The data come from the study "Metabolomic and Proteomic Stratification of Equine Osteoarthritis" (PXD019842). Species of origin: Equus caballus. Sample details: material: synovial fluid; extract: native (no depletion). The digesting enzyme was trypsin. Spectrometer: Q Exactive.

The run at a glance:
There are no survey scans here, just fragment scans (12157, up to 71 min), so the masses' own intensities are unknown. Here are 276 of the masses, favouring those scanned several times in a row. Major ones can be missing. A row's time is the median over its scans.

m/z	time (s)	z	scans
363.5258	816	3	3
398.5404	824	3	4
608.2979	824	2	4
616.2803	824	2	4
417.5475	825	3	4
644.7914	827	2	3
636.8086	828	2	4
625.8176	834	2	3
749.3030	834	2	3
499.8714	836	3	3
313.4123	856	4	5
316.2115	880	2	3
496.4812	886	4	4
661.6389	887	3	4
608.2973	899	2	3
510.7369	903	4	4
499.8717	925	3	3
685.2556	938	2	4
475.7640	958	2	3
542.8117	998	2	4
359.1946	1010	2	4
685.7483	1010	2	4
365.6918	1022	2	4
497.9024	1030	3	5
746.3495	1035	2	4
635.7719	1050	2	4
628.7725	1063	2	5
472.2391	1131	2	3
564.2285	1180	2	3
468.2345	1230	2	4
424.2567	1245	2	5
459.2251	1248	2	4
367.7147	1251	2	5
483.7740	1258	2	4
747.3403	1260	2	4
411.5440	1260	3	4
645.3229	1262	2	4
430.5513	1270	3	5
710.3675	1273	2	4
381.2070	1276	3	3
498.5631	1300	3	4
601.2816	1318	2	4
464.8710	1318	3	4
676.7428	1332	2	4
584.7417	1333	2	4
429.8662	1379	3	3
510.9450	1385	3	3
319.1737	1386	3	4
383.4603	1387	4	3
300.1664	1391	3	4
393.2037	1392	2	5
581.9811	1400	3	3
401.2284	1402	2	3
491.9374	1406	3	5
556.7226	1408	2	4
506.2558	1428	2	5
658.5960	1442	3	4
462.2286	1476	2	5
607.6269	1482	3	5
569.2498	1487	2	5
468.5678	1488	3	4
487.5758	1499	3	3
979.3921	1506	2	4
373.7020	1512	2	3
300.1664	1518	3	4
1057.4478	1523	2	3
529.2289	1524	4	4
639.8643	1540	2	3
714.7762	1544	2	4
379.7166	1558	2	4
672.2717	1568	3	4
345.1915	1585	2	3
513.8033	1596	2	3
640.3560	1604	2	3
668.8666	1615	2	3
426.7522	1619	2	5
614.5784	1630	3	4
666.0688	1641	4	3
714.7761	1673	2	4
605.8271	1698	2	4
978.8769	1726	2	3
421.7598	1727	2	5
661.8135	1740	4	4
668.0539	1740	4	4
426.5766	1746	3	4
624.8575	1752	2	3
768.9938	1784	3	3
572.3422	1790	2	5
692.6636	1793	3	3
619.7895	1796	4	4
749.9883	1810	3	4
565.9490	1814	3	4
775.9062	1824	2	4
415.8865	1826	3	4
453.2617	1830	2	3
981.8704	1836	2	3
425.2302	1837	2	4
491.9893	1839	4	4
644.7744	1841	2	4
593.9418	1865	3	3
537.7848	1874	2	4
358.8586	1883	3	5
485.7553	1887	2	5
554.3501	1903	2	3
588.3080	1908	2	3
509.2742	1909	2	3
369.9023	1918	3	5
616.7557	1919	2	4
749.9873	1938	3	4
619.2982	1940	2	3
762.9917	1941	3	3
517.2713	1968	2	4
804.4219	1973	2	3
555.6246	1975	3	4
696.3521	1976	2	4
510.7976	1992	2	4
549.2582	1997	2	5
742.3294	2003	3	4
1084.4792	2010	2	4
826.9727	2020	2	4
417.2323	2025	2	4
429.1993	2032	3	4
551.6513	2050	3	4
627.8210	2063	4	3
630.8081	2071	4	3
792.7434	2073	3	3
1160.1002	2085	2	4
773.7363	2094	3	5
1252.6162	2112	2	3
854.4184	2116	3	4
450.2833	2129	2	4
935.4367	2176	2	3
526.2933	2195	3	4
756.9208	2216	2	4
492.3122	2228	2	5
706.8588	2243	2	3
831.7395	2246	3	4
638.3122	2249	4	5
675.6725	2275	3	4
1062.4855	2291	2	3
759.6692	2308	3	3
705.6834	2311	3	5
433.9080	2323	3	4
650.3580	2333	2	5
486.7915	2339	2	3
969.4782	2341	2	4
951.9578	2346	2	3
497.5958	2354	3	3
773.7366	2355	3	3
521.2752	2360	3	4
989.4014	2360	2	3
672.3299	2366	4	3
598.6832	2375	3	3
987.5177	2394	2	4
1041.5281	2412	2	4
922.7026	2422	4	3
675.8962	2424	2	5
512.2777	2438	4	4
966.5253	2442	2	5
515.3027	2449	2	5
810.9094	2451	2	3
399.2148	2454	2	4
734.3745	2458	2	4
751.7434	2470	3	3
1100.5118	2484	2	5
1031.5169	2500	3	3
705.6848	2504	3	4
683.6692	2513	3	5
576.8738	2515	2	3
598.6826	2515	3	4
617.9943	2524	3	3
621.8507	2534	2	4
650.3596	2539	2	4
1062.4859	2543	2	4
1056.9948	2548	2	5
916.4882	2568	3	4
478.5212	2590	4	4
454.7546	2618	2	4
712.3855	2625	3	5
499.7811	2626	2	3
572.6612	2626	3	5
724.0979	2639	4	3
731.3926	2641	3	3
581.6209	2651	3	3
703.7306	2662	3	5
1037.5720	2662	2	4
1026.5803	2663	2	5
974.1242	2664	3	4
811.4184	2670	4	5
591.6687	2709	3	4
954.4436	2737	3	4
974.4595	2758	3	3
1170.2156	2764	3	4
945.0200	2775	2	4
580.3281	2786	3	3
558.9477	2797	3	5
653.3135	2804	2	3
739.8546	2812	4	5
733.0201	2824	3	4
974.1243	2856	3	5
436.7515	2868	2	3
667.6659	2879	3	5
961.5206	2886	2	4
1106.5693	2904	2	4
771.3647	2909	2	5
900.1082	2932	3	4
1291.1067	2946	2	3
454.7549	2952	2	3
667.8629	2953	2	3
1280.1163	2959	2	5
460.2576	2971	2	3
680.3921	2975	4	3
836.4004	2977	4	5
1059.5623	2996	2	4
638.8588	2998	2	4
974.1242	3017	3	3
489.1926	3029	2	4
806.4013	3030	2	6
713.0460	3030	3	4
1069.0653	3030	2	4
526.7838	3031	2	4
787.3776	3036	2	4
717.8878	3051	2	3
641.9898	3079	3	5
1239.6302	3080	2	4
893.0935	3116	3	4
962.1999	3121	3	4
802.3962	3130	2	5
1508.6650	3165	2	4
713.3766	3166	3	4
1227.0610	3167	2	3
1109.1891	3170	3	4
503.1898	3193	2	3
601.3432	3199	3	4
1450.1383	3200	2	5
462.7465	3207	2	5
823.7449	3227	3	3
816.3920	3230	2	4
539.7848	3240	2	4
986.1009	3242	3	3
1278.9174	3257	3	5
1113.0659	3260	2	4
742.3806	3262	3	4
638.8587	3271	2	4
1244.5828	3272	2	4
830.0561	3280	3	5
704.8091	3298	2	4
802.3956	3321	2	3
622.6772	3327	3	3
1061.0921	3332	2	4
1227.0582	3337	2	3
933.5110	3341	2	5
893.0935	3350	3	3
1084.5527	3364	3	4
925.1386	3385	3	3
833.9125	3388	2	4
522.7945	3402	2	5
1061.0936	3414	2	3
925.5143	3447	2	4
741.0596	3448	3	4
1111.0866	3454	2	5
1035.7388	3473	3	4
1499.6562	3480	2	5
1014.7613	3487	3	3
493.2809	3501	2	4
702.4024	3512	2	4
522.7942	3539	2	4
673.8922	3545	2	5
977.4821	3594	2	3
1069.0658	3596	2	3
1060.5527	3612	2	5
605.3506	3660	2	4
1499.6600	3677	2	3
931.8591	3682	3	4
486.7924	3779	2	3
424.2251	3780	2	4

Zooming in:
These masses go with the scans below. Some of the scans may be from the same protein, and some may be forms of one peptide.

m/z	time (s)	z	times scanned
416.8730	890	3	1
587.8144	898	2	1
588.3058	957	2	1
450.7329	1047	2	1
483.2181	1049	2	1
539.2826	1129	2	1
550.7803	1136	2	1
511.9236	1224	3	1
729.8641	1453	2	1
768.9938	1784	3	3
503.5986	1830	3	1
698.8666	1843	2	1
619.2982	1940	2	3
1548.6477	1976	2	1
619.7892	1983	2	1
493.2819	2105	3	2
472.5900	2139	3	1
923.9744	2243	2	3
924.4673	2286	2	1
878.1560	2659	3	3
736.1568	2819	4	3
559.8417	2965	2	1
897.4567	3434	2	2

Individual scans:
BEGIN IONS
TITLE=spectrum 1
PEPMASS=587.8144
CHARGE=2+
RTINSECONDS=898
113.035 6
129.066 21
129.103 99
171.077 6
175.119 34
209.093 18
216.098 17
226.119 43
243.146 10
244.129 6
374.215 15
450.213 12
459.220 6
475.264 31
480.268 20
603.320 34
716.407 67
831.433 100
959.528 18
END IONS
Fragment ions: 175.119 = y_1 +R | 374.215 = y_3 +AQ | 475.264 = y_4 +T | 603.320 = y_5 +Q | 716.407 = y_6 +L | 831.433 = y_7 +D | 959.528 = y_8 +K | 480.268 = y_8++ | 216.098 = b_2 +TN | 459.220 = b_4 +KD | 243.146 = int(NK) | 244.129 = int(KD)
Possible peptides:
1) TNKDLQTAQR: very strong, 99%

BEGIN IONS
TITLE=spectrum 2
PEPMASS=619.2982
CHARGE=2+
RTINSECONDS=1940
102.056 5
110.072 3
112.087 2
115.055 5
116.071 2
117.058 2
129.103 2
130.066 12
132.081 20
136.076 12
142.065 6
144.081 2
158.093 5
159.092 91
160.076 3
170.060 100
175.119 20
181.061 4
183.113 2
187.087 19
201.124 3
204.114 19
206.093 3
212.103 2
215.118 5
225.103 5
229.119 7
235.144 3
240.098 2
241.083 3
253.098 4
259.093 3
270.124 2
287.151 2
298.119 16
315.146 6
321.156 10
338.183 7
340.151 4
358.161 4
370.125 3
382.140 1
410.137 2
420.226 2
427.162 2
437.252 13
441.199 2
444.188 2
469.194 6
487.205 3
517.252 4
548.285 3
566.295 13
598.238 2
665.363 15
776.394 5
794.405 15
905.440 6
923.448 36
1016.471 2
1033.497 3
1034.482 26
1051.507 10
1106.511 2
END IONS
Fragment ions: 175.119 = y_1 +R | 338.183 = y_2 +Y | 437.252 = y_3 +V | 566.295 = y_4 +E | 665.363 = y_5 +V | 794.405 = y_6 +E | 923.448 = y_7 +E | 1051.507 = y_8 +Q | 315.146 = b_2 +WQ | 444.188 = b_3 +E | 158.093 = y_1-NH3 | 321.156 = y_2-NH3 | 420.226 = y_3-NH3 | 548.285 = y_4-H2O | 776.394 = y_6-H2O | 905.440 = y_7-H2O | 1033.497 = y_8-H2O | 1034.482 = y_8-NH3 | 517.252 = y_8-H2O++ | 298.119 = b_2-NH3 | 427.162 = b_3-NH3 | 287.151 = a_2 | 201.124 = int(EV-CO) | 229.119 = int(EV) | 241.083 = int(EE-H2O) | 259.093 = int(EE) | 340.151 = int(EEV-H2O) | 358.161 = int(EEV) | 487.205 = int(EEVE) | 102.056 = imm E | 112.087 = imm R-NH3 | 136.076 = imm Y | 159.092 = imm W
Possible peptides:
1) WQEEVEVYR: very strong, 99%

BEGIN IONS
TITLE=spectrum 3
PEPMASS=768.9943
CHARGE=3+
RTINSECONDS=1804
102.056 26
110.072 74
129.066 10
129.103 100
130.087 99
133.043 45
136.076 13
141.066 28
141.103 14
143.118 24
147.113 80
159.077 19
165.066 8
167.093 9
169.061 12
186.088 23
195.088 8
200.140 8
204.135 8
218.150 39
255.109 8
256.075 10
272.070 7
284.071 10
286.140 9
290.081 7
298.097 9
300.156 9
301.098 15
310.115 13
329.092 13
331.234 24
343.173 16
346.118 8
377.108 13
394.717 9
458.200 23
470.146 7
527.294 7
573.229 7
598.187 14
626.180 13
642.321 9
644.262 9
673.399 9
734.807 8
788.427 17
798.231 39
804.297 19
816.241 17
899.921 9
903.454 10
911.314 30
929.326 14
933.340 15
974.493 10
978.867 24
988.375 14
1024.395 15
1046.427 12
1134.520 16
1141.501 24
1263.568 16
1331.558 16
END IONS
Fragment ions: none made
Possible peptides: unknown

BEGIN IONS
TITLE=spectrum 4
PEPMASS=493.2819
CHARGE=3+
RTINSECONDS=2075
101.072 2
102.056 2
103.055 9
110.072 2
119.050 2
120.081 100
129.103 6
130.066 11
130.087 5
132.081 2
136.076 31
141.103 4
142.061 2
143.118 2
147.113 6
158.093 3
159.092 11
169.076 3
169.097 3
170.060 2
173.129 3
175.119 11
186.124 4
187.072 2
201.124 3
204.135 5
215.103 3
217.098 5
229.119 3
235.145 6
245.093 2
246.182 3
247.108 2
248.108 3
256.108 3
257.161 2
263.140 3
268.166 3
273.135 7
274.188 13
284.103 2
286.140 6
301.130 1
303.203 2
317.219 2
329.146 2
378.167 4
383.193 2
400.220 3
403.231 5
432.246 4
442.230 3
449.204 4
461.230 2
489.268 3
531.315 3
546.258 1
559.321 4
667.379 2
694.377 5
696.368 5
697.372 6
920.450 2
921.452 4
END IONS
Fragment ions: 147.113 = y_1 +K | 246.182 = y_2 +V | 317.219 = y_3 +A | 432.246 = y_4 +D | 531.315 = y_5 +V | 694.377 = y_6 +Y | 400.220 = b_3 +(+57.02)-VKD | 130.087 = y_1-NH3 | 268.166 = b_2-NH3 | 383.193 = b_3-NH3 | 667.379 = b_6-H2O | 129.103 = a_1 | 286.140 = int(VDA) | 378.167 = int(YVD) | 449.204 = int(YVDA) | 136.076 = imm Y
Possible peptides:
1) (+57.02)-VKDLATVYVDAVK: moderate, 65%
2) VK(+57.02)DLATVYVDAVK: very weak, 5%
3) another sequence or form: very weak, 30%

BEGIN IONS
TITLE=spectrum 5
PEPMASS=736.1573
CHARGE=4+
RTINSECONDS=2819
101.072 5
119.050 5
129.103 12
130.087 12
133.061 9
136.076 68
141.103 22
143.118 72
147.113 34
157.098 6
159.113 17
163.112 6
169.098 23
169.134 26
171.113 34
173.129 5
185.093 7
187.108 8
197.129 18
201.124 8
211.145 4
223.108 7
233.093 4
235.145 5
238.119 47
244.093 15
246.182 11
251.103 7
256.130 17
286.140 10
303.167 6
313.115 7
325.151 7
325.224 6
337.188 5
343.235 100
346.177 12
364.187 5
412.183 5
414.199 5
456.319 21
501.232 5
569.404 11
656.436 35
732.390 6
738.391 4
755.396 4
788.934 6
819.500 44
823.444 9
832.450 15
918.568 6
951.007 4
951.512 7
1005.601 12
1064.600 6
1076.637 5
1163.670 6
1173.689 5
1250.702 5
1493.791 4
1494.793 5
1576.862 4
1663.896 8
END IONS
Fragment ions: none made
Possible peptides: unidentified

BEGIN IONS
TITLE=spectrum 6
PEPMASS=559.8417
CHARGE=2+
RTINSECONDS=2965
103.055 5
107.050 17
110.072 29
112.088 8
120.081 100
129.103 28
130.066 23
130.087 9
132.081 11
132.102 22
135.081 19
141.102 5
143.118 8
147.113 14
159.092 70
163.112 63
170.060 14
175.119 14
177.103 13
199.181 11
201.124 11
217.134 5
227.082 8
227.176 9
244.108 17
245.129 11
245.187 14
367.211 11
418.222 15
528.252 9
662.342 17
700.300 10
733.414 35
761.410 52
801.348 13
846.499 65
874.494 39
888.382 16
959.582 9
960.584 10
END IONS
Fragment ions: 132.102 = y_1 +I | 245.187 = y_2 +I | 418.222 = b_3 +FNR | 662.342 = b_5 +PF | 761.410 = b_6 +V | 874.494 = b_7 +L | 227.176 = y_2-H2O | 244.108 = b_2-H2O | 733.414 = a_6 | 846.499 = a_7 | 112.088 = imm R-NH3 | 120.081 = imm F
Possible peptides:
1) FNRPFVLII: very strong, 99%

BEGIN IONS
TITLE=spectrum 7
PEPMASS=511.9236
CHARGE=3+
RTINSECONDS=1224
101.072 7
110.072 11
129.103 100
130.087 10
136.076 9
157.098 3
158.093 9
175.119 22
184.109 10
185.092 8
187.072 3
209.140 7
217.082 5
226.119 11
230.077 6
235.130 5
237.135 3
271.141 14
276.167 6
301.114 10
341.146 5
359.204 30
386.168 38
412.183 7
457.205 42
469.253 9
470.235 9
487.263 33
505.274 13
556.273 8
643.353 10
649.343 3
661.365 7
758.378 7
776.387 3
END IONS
Fragment ions: 175.119 = y_1 +R | 276.167 = y_2 +T | 505.274 = y_4 +QT | 661.365 = y_6 +GV | 776.387 = y_7 +D | 157.098 = b_1 +(+57.02)-V | 271.141 = b_2 +N | 386.168 = b_3 +D | 457.205 = b_4 +A | 556.273 = b_5 +V | 158.093 = y_1-NH3 | 359.204 = y_3-H2O | 487.263 = y_4-H2O | 643.353 = y_6-H2O | 129.103 = a_1 | 187.072 = int(DA) | 217.082 = int(TD) | 230.077 = int(ND) | 301.114 = int(NDA) | 101.072 = imm Q
Possible peptides:
1) (+57.02)-VNDAVTTDGVQTTR: strong, 90%

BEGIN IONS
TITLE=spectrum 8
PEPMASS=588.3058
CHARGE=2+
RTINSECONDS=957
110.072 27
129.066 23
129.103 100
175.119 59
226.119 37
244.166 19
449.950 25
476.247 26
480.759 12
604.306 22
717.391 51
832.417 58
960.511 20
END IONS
Compared with scan 1, the neutral mass is about 0.98 Da heavier. Recurring here: that scan's y_1. Moved by the same mass: that scan's y_4 to 476.247, y_5 to 604.306, y_6 to 717.391, y_7 to 832.417, y_8 to 960.511.
Fragment ions: 175.119 = y_1 +R | 476.247 = y_4 +TAQ(+0.98) | 604.306 = y_5 +Q | 717.391 = y_6 +L | 832.417 = y_7 +D | 960.511 = y_8 +K | 480.759 = y_8++
Possible peptides:
1) TNKDLQTAQ(+0.98)R: strong, 90%
2) TNKDLQ(+0.98)TAQR: very weak, 5%

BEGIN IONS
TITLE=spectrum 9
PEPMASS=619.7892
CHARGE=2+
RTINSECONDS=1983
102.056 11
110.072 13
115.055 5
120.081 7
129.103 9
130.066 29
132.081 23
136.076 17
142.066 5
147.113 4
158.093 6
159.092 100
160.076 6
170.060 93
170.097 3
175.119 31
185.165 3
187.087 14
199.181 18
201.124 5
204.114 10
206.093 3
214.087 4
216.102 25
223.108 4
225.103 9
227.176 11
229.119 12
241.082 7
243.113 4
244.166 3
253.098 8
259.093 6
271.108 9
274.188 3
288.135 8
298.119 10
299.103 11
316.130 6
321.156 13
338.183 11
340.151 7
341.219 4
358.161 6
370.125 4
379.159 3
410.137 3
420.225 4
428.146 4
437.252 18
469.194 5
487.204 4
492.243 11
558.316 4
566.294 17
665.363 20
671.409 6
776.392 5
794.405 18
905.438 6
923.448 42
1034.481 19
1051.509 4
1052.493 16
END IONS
Against scan 2, the neutral mass is about 0.98 Da heavier. Shared peaks include scan 2's y_1, y_2, y_3, y_4, y_5, y_6 and y_7. Shifted by that mass: that scan's b_2 to 316.130, y_8 to 1052.493.
Fragment ions: 175.119 = y_1 +R | 338.183 = y_2 +Y | 437.252 = y_3 +V | 566.294 = y_4 +E | 665.363 = y_5 +V | 794.405 = y_6 +E | 923.448 = y_7 +E | 1052.493 = y_8 +Q(+0.98) | 316.130 = b_2 +WQ(+0.98) | 158.093 = y_1-NH3 | 321.156 = y_2-NH3 | 420.225 = y_3-NH3 | 776.392 = y_6-H2O | 905.438 = y_7-H2O | 1034.481 = y_8-H2O | 298.119 = b_2-H2O | 299.103 = b_2-NH3 | 428.146 = b_3-NH3 | 288.135 = a_2 | 201.124 = int(EV-CO) | 229.119 = int(EV) | 241.082 = int(Q(+0.98)E-H2O) | 259.093 = int(Q(+0.98)E) | 340.151 = int(EEV-H2O) | 358.161 = int(EEV) | 487.204 = int(Q(+0.98)EEV) | 102.056 = imm E | 136.076 = imm Y | 159.092 = imm W
Possible peptides:
1) WQ(+0.98)EEVEVYR: very strong, 99%

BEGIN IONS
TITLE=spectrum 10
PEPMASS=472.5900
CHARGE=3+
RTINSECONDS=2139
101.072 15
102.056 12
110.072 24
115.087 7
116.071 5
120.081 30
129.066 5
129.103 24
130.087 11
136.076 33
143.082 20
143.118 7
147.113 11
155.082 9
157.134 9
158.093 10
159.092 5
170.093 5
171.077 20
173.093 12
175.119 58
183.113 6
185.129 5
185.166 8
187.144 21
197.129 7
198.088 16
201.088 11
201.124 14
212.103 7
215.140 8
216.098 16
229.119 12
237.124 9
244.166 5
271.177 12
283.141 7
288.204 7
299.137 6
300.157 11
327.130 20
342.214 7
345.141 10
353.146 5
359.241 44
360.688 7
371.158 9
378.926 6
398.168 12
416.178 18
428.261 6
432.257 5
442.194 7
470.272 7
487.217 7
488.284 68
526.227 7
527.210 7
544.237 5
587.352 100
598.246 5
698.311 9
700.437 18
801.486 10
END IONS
Fragment ions: 175.119 = y_1 +R | 288.204 = y_2 +I | 359.241 = y_3 +A | 488.284 = y_4 +E | 587.352 = y_5 +V | 700.437 = y_6 +I | 801.486 = y_7 +T | 216.098 = b_2 +(+57.02)-GT | 345.141 = b_3 +E | 416.178 = b_4 +A | 487.217 = b_5 +A | 544.237 = b_6 +G | 158.093 = y_1-NH3 | 271.177 = y_2-NH3 | 342.214 = y_3-NH3 | 470.272 = y_4-H2O | 198.088 = b_2-H2O | 327.130 = b_3-H2O | 398.168 = b_4-H2O | 526.227 = b_6-H2O | 698.311 = b_8-H2O | 101.072 = int(AG-CO) | 115.087 = int(AA-CO) | 129.066 = int(AG) | 143.082 = int(AA) | 155.082 = int(AT-H2O) | 157.134 = int(AI-CO) | 173.093 = int(AT) | 185.129 = int(AI) | 187.144 = int(TI-CO) | 197.129 = int(TI-H2O) | 201.088 = int(EA) | 201.124 = int(VE-CO) | 215.140 = int(TI) | 229.119 = int(VE) | 300.157 = int(VEA) | 102.056 = imm E
Possible peptides:
1) (+57.02)-GTEAAGATIVEAIR: moderate, 70%
2) another sequence or form: very weak, 30%

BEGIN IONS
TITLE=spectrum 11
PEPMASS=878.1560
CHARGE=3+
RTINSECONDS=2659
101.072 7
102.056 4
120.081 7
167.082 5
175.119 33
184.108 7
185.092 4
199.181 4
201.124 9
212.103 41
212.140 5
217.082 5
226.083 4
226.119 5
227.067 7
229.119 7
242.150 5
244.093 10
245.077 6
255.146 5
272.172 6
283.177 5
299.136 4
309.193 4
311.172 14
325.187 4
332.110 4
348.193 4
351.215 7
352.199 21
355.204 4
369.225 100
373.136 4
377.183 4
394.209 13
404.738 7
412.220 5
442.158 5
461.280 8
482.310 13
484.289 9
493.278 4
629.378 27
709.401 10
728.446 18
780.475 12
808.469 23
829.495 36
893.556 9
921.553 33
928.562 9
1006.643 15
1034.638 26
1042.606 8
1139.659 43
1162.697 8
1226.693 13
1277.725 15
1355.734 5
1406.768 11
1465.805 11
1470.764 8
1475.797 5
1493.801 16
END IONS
Fragment ions: 175.119 = y_1 +R | 272.172 = y_2 +P | 369.225 = y_3 +P | 482.310 = y_4 +I | 629.378 = y_5 +F | 728.446 = y_6 +V | 829.495 = y_7 +T | 928.562 = y_8 +V | 1042.606 = y_9 +N | 1139.659 = y_10 +P | 1226.693 = y_11 +S | 1355.734 = y_12 +E | 1470.764 = y_13 +D | 229.119 = b_2 +VE | 484.289 = b_4 +VR | 709.401 = b_6 +PQ | 355.204 = b_6++ | 808.469 = b_7 +V | 404.738 = b_7++ | 921.553 = b_8 +L | 461.280 = b_8++ | 1034.638 = b_9 +I | 1162.697 = b_10 +Q | 1277.725 = b_11 +D | 1406.768 = b_12 +E | 1493.801 = b_13 +S | 255.146 = y_2-NH3 | 351.215 = y_3-H2O | 352.199 = y_3-NH3 | 1475.797 = b_13-H2O | 201.124 = a_2 | 780.475 = a_7 | 893.556 = a_8 | 1006.643 = a_9 | 1465.805 = a_13 | 167.082 = int(SP-H2O) | 184.108 = int(PN-CO) | 185.092 = int(SP) | 212.103 = int(PN) | 217.082 = int(ES) | 226.119 = int(PQ) | 227.067 = int(DE-H2O) | 242.150 = int(IQ) | 244.093 = int(QD) | 245.077 = int(DE) | 299.136 = int(SPN) | 311.172 = int(PNV) | 325.187 = int(PQV) | 332.110 = int(DES) | 348.193 = int(TVF) | 373.136 = int(QDE) | 412.220 = int(PNVT) | 101.072 = imm Q | 102.056 = imm E | 120.081 = imm F
Possible peptides:
1) VEVRPQVLIQDESPNVTVFIPPR: very strong, 99%

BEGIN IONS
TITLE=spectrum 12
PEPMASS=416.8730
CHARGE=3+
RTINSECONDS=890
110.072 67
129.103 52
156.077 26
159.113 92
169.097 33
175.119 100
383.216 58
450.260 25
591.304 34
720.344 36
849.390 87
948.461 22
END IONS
Fragment ions: 175.119 = y_1 +R | 591.304 = y_4 +C(+57.02)QK | 720.344 = y_5 +E | 849.390 = y_6 +E | 948.461 = y_7 +V
Possible peptides:
1) VNSVEEC(+57.02)QKR: very strong, 99%

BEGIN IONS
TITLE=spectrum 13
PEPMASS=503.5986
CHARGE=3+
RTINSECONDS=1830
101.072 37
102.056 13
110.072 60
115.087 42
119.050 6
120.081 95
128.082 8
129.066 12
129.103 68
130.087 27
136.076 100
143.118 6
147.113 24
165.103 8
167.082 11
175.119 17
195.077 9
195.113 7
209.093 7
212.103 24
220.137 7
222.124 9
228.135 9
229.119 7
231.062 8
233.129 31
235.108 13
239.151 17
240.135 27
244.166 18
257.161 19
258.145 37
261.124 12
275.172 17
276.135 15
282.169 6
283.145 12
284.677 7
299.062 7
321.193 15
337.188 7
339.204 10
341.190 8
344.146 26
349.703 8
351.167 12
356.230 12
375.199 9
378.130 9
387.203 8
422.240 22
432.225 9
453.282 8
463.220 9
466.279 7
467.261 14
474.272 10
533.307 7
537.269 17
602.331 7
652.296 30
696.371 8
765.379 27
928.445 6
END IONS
Fragment ions: 147.113 = y_1 +K | 275.172 = y_2 +Q | 422.240 = y_3 +F | 537.269 = y_4 +D | 652.296 = y_5 +D | 765.379 = y_6 +L | 928.445 = y_7 +Y | 257.161 = b_2 +QK | 356.230 = b_3 +V | 129.103 = y_1-H2O | 130.087 = y_1-NH3 | 258.145 = y_2-NH3 | 239.151 = b_2-H2O | 240.135 = b_2-NH3 | 339.204 = b_3-NH3 | 466.279 = b_4-H2O | 467.261 = b_4-NH3 | 282.169 = b_5-H2O++ | 101.072 = a_1 | 228.135 = int(VQ) | 229.119 = int(LD) | 231.062 = int(DD) | 233.129 = int(PY-CO) | 261.124 = int(PY) | 276.135 = int(FQ) | 344.146 = int(LDD) | 378.130 = int(DDF) | 453.282 = int(KVQP) | 120.081 = imm F | 136.076 = imm Y
Possible peptides:
1) QKVQPYLDDFQK: very strong, 99%

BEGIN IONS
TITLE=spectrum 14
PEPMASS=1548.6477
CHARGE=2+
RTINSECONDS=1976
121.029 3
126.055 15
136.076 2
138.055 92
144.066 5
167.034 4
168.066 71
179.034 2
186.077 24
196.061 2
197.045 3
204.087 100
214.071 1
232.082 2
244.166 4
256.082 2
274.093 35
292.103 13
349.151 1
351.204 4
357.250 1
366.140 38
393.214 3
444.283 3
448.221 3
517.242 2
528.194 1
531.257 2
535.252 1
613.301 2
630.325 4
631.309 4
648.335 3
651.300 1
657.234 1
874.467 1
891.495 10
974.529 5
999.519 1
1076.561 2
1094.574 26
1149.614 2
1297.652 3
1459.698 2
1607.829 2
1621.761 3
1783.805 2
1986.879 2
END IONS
Fragment ions: 244.166 = y_2 +PK | 357.250 = y_3 +L | 444.283 = y_4 +S | 349.151 = b_3 +YAN | 448.221 = b_4 +V | 535.252 = b_5 +S | 648.335 = b_6 +L | 517.242 = b_5-H2O | 630.325 = b_6-H2O | 631.309 = b_6-NH3 | 138.055 = HexNAc fragment | 144.066 = HexNAc fragment | 168.066 = HexNAc-2H2O | 186.077 = HexNAc-H2O | 204.087 = HexNAc | 274.093 = NeuAc-H2O | 292.103 = NeuAc | 366.140 = HexHexNAc | 528.194 = Hex2HexNAc | 657.234 = HexHexNAcNeuAc | 891.495 = Y0 | 1094.574 = Y1 | 1297.652 = Y2 | 1459.698 = Y3 | 1621.761 = Y4 | 1783.805 = Y5 | 136.076 = imm Y
Possible peptides:
1) YANVSLPK plus an N-glycan near 2205 Da; its composition is open: strong, 90%

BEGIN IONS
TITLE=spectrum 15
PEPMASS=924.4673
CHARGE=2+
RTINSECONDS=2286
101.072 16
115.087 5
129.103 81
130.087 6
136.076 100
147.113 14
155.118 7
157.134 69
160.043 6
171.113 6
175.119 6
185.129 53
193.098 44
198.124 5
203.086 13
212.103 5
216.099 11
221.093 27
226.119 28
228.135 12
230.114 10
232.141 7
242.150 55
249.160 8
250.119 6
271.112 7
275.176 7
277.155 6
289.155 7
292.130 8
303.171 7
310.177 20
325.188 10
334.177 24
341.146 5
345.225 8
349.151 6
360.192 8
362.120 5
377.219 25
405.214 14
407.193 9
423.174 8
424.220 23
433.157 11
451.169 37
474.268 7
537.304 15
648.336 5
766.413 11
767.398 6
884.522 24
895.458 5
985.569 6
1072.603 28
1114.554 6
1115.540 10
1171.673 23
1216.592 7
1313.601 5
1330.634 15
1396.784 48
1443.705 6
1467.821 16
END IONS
Fragment ions: 147.113 = y_1 +K | 310.177 = y_2 +Y | 424.220 = y_3 +N | 537.304 = y_4 +L | 766.413 = y_6 +TQ | 895.458 = y_7 +Q(+0.98) | 1115.540 = y_9 +GY | 1216.592 = y_10 +T | 1330.634 = y_11 +N | 1443.705 = y_12 +L | 185.129 = b_2 +AI | 242.150 = b_3 +G | 405.214 = b_4 +Y | 129.103 = y_1-H2O | 130.087 = y_1-NH3 | 407.193 = y_3-NH3 | 648.336 = y_5-NH3 | 1313.601 = y_11-NH3 | 157.134 = a_2 | 377.219 = a_4 | 171.113 = int(IG) | 193.098 = int(GY-CO) | 212.103 = int(TQ-H2O) | 216.099 = int(NT) | 221.093 = int(GY) | 228.135 = int(LN) | 230.114 = int(TQ) | 249.160 = int(YL-CO) | 277.155 = int(YL) | 334.177 = int(IGY) | 101.072 = imm Q | 136.076 = imm Y
Possible peptides:
1) AIGYLNTGYQ(+0.98)TQLNYK: moderate, 70%
2) AIGYLNTGYQTQ(+0.98)LNYK: very weak, 25%

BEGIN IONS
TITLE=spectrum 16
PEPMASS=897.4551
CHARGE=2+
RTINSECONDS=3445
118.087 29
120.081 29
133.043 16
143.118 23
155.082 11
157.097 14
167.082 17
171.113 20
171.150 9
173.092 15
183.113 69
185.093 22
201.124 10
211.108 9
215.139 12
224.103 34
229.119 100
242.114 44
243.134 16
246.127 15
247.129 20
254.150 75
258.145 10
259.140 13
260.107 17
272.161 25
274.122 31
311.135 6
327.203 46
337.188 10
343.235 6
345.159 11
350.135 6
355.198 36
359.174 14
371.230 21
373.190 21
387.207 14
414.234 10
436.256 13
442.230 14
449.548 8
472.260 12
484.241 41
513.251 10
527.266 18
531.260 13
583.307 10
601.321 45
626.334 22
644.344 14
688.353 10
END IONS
Fragment ions: 118.087 = y_1 +V | 247.129 = y_2 +E | 601.321 = y_6 | 688.353 = y_7 +S | 173.092 = b_2 +AT | 272.161 = b_3 +V | 371.230 = b_4 +V | 531.260 = b_5 +C(+57.02) | 644.344 = b_6 +L | 229.119 = y_2-H2O | 583.307 = y_6-H2O | 155.082 = b_2-H2O | 254.150 = b_3-H2O | 513.251 = b_5-H2O | 626.334 = b_6-H2O | 343.235 = a_4 | 224.103 = int(PSG-H2O) | 242.114 = int(PSG) | 258.145 = int(SGL) | 350.135 = int(SDF) | 355.198 = int(PSGL) | 359.174 = int(VVC(+57.02)) | 373.190 = int(VC(+57.02)L) | 387.207 = int(C(+57.02)LI) | 472.260 = int(VVC(+57.02)L) | 484.241 = int(PSGLE) | 120.081 = imm F | 133.043 = imm C(cam)
Possible peptides:
1) ATVVC(+57.02)LISDFSPSGLEV: very strong, 99%

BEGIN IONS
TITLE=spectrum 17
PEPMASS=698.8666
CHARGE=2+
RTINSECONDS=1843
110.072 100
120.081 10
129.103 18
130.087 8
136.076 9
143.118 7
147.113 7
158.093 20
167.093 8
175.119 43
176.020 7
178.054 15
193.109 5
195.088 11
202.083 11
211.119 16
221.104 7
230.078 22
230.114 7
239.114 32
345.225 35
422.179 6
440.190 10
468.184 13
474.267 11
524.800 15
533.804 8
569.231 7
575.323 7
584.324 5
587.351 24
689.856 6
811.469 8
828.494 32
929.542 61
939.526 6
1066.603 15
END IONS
Fragment ions: 175.119 = y_1 +R | 345.225 = y_3 +GL | 474.267 = y_4 +E | 587.351 = y_5 +L | 828.494 = y_7 +QI | 929.542 = y_8 +T | 1066.603 = y_9 +H | 533.804 = y_9++ | 584.324 = y_10++ +T | 230.078 = b_2 +(+57.02)-GD | 468.184 = b_4 +TH | 569.231 = b_5 +T | 158.093 = y_1-NH3 | 811.469 = y_7-NH3 | 524.800 = y_9-H2O++ | 575.323 = y_10-H2O++ | 202.083 = a_2 | 440.190 = a_4 | 689.856 = p-H2O++ | 211.119 = int(TH-CO) | 221.104 = int(TH-H2O) | 230.114 = int(TQ) | 239.114 = int(TH) | 110.072 = imm H
Possible peptides:
1) (+57.02)-GDTHTQILEGLR: moderate, 70%
2) another sequence or form: very weak, 30%

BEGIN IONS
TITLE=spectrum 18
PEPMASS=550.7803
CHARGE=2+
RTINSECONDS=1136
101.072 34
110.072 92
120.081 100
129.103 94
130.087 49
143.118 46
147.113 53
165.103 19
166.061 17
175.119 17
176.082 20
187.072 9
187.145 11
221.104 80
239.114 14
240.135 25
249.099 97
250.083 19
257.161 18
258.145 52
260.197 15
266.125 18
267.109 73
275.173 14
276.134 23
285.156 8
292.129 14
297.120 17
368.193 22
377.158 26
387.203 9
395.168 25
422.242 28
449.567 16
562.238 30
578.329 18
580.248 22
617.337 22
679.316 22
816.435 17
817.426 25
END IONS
Fragment ions: 147.113 = y_1 +K | 275.173 = y_2 +Q | 422.242 = y_3 +F | 578.329 = y_5 +GV | 267.109 = b_2 +EH | 395.168 = b_3 +Q | 580.248 = b_5 +QG | 679.316 = b_6 +V | 129.103 = y_1-H2O | 130.087 = y_1-NH3 | 257.161 = y_2-H2O | 258.145 = y_2-NH3 | 817.426 = y_7-NH3 | 249.099 = b_2-H2O | 377.158 = b_3-H2O | 562.238 = b_5-H2O | 239.114 = a_2 | 266.125 = int(HQ) | 276.134 = int(FQ) | 285.156 = int(QGV) | 101.072 = imm Q | 110.072 = imm H | 120.081 = imm F
Possible peptides:
1) EHQQGVFQK: very strong, 99%

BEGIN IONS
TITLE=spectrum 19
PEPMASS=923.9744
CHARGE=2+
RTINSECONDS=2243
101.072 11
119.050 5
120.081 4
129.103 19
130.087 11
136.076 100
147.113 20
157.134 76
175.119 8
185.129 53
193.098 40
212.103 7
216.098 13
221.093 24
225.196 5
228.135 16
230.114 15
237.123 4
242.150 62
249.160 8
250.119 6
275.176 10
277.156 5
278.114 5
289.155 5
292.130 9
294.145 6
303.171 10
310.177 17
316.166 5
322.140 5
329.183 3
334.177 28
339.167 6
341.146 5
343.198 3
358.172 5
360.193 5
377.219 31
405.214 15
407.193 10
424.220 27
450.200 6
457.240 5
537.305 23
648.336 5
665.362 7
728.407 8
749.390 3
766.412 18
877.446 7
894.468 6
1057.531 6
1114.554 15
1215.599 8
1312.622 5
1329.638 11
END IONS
Fragment ions: 147.113 = y_1 +K | 310.177 = y_2 +Y | 424.220 = y_3 +N | 537.305 = y_4 +L | 665.362 = y_5 +Q | 766.412 = y_6 +T | 894.468 = y_7 +Q | 1057.531 = y_8 +Y | 1114.554 = y_9 +G | 1215.599 = y_10 +T | 1329.638 = y_11 +N | 185.129 = b_2 +AI | 242.150 = b_3 +G | 405.214 = b_4 +Y | 129.103 = y_1-H2O | 130.087 = y_1-NH3 | 407.193 = y_3-NH3 | 648.336 = y_5-NH3 | 749.390 = y_6-NH3 | 877.446 = y_7-NH3 | 1312.622 = y_11-NH3 | 157.134 = a_2 | 377.219 = a_4 | 193.098 = int(GY-CO) | 212.103 = int(QT-H2O) | 216.098 = int(NT) | 221.093 = int(GY) | 228.135 = int(LN) | 230.114 = int(QT) | 249.160 = int(YL-CO) | 250.119 = int(NY-CO) | 277.156 = int(YL) | 278.114 = int(NY) | 292.130 = int(YQ) | 322.140 = int(TGY) | 329.183 = int(LNT) | 334.177 = int(IGY) | 343.198 = int(TQL) | 358.172 = int(QTQ) | 450.200 = int(TGYQ) | 457.240 = int(TQLN) | 101.072 = imm Q | 136.076 = imm Y
Possible peptides:
1) AIGYLNTGYQTQLNYK: very strong, 99%

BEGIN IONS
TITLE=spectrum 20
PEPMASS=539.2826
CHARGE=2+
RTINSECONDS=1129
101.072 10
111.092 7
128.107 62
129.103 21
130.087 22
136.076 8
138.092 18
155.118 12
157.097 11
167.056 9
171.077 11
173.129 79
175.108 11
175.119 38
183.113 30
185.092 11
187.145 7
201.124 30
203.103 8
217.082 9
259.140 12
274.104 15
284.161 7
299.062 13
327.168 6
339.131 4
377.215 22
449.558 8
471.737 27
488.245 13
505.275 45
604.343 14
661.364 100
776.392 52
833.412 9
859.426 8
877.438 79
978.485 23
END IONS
Relative to scan 7, this peptide measures about 456.20 Da lighter. The peaks in common include scan 7's y_1, y_4, y_6 and y_7.
Fragment ions: 175.119 = y_1 +R | 377.215 = y_3 +TT | 505.275 = y_4 +Q | 604.343 = y_5 +V | 661.364 = y_6 +G | 776.392 = y_7 +D | 877.438 = y_8 +T | 978.485 = y_9 +T | 201.124 = b_2 +VT | 259.140 = y_2-NH3 | 488.245 = y_4-NH3 | 859.426 = y_8-H2O | 183.113 = b_2-H2O | 284.161 = b_3-H2O | 173.129 = a_2 | 129.103 = int(GV-CO) | 157.097 = int(GV) | 175.108 = int(TT-CO) | 185.092 = int(TT-H2O) | 203.103 = int(TT) | 217.082 = int(TD) | 274.104 = int(TDG) | 101.072 = imm Q
Possible peptides:
1) VTTDGVQTTR: very strong, 99%

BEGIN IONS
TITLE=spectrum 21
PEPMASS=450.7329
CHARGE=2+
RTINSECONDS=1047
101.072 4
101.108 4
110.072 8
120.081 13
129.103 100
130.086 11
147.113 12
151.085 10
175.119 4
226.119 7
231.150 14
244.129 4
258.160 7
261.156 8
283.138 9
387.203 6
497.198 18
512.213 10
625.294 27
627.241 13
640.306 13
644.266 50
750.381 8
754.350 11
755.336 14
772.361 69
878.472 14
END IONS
Fragment ions: 147.113 = y_1 +K | 261.156 = y_2 +N | 625.294 = y_5 +QVD(+21.98) | 772.361 = y_6 +F | 640.306 = b_5 | 754.350 = b_6 +N | 129.103 = y_1-H2O | 130.086 = y_1-NH3 | 244.129 = y_2-NH3 | 755.336 = y_6-NH3 | 258.160 = b_2-H2O | 387.203 = b_3-NH3 | 101.108 = a_1 | 512.213 = int(FQVD(+21.98)) | 101.072 = imm Q | 120.081 = imm F
Possible peptides:
1) KFQVDNK, carrying a sodium ion in place of a proton (+21.982 Da) at an undetermined site: strong, 90%

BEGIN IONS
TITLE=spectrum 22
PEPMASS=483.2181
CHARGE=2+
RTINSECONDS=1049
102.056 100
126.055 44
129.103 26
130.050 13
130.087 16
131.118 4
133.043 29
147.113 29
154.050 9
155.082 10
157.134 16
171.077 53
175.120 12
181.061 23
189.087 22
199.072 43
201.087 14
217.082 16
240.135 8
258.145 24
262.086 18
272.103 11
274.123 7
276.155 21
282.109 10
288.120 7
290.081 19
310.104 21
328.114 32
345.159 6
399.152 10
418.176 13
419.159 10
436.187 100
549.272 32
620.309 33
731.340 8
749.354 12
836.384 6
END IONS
Fragment ions: 147.113 = y_1 +K | 276.155 = y_2 +E | 436.187 = y_3 +C(+57.02) | 549.272 = y_4 +I | 620.309 = y_5 +A | 749.354 = y_6 +E | 836.384 = y_7 +S | 217.082 = b_2 +ES | 129.103 = y_1-H2O | 130.087 = y_1-NH3 | 258.145 = y_2-H2O | 418.176 = y_3-H2O | 419.159 = y_3-NH3 | 731.340 = y_6-H2O | 199.072 = b_2-H2O | 328.114 = b_3-H2O | 399.152 = b_4-H2O | 102.056 = a_1 | 189.087 = a_2 | 201.087 = int(EA) | 262.086 = int(C(+57.02)E-CO) | 274.123 = int(IC(+57.02)) | 288.120 = int(SEA) | 290.081 = int(C(+57.02)E) | 345.159 = int(AIC(+57.02)) | 133.043 = imm C(cam)
Possible peptides:
1) ESEAIC(+57.02)EK: very strong, 99%

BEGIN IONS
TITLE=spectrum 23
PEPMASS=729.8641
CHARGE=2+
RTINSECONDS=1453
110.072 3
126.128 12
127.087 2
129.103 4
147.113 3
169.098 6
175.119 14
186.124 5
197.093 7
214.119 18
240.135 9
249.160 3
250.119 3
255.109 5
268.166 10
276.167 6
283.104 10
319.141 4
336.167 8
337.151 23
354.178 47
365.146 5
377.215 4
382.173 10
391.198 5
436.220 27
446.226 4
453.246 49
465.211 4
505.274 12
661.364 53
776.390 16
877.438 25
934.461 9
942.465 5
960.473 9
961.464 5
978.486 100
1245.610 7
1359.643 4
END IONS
Relative to scan 7, the neutral mass is about 75.04 Da lighter. Shared peaks include that scan's y_1, y_2, y_4, y_6 and y_7. Shifted by that mass: scan 7's b_4 to 382.173.
Fragment ions: 175.119 = y_1 +R | 276.167 = y_2 +T | 377.215 = y_3 +T | 505.274 = y_4 +Q | 661.364 = y_6 +GV | 776.390 = y_7 +D | 877.438 = y_8 +T | 978.486 = y_9 +T | 1245.610 = y_12 +D(-18.01)AV | 1359.643 = y_13 +N | 214.119 = b_2 +VN | 382.173 = b_4 +D(-18.01)A | 960.473 = y_9-H2O | 961.464 = y_9-NH3 | 197.093 = b_2-NH3 | 365.146 = b_4-NH3 | 186.124 = a_2 | 354.178 = a_4 | 283.104 = int(ND(-18.01)A)
Possible peptides:
1) VND(-18.01)AVTTDGVQTTR: strong, 90%

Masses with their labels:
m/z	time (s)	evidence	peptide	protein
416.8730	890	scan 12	VNSVEEC(+57.02)QKR	KLKB1
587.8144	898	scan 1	TNKDLQTAQR	Complement C3 (A0A9L0RG95)
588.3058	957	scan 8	TNKDLQTAQ(+0.98)R (site uncertain)	Complement C3 (A0A9L0RG95)
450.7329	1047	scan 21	KFQVDNK + a sodium ion in place of a proton (+21.982 Da) (site open)	A2M
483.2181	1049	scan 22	ESEAIC(+57.02)EK	A2M
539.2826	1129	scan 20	VTTDGVQTTR	IGL
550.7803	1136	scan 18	EHQQGVFQK	IGHM
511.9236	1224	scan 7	(+57.02)-VNDAVTTDGVQTTR	IGL
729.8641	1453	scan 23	VND(-18.01)AVTTDGVQTTR	IGL
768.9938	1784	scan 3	unassigned	-
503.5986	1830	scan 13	QKVQPYLDDFQK	APOA1
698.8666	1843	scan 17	(+57.02)-GDTHTQILEGLR (uncertain)	SERPINA1, if the peptide is right
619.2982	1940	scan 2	WQEEVEVYR	APOA1
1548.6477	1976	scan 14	YANVSLPK carrying about 2205 Da of N-glycan of unsettled composition	SERPINA1
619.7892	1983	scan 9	WQ(+0.98)EEVEVYR	APOA1
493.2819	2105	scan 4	(+57.02)-VKDLATVYVDAVK (uncertain)	APOA1, if the peptide is right
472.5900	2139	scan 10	(+57.02)-GTEAAGATIVEAIR (uncertain)	SERPINA1, if the peptide is right
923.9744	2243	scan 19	AIGYLNTGYQTQLNYK	A2M
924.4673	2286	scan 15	AIGYLNTGYQ(+0.98)TQLNYK (site uncertain)	A2M
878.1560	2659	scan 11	VEVRPQVLIQDESPNVTVFIPPR	IGHM
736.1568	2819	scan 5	unassigned	-
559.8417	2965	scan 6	FNRPFVLII	SERPINA1
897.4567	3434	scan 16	ATVVC(+57.02)LISDFSPSGLEV	IGL

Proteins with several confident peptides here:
- Scans 2, 9 and 13: 2 peptides of Apolipoprotein A-I (APOA1, A0A9L0RR06). These scans cover residues 118-129 and 131-139 of its 251 residues. Scan 4 may belong here too.
- Scans 6 and 14: 2 peptides of Serpin family A member 1 (SERPINA1, F7CYP1). These scans cover residues 310-317 and 393-401 of its 421 residues. Scans 10 and 17 may belong here too.
- Scans 7, 16, 20 and 23: 3 peptides of Immmunoglobulin lambda light chain variable region (IGL, A0A0A1E6K4). These scans cover residues 154-170 and 174-187 of its 225 residues.
- Scans 11 and 18: 2 peptides of Ig mu chain C region (IGHM, A0A3Q2H908). These scans cover residues 224-246 and 327-335 of its 601 residues.
- Scans 15, 19, 21 and 22: 3 peptides of Alpha-2-macroglobulin (A2M, F6RI47). These scans cover residues 282-289, 1007-1022 and 1291-1297 of its 1476 residues.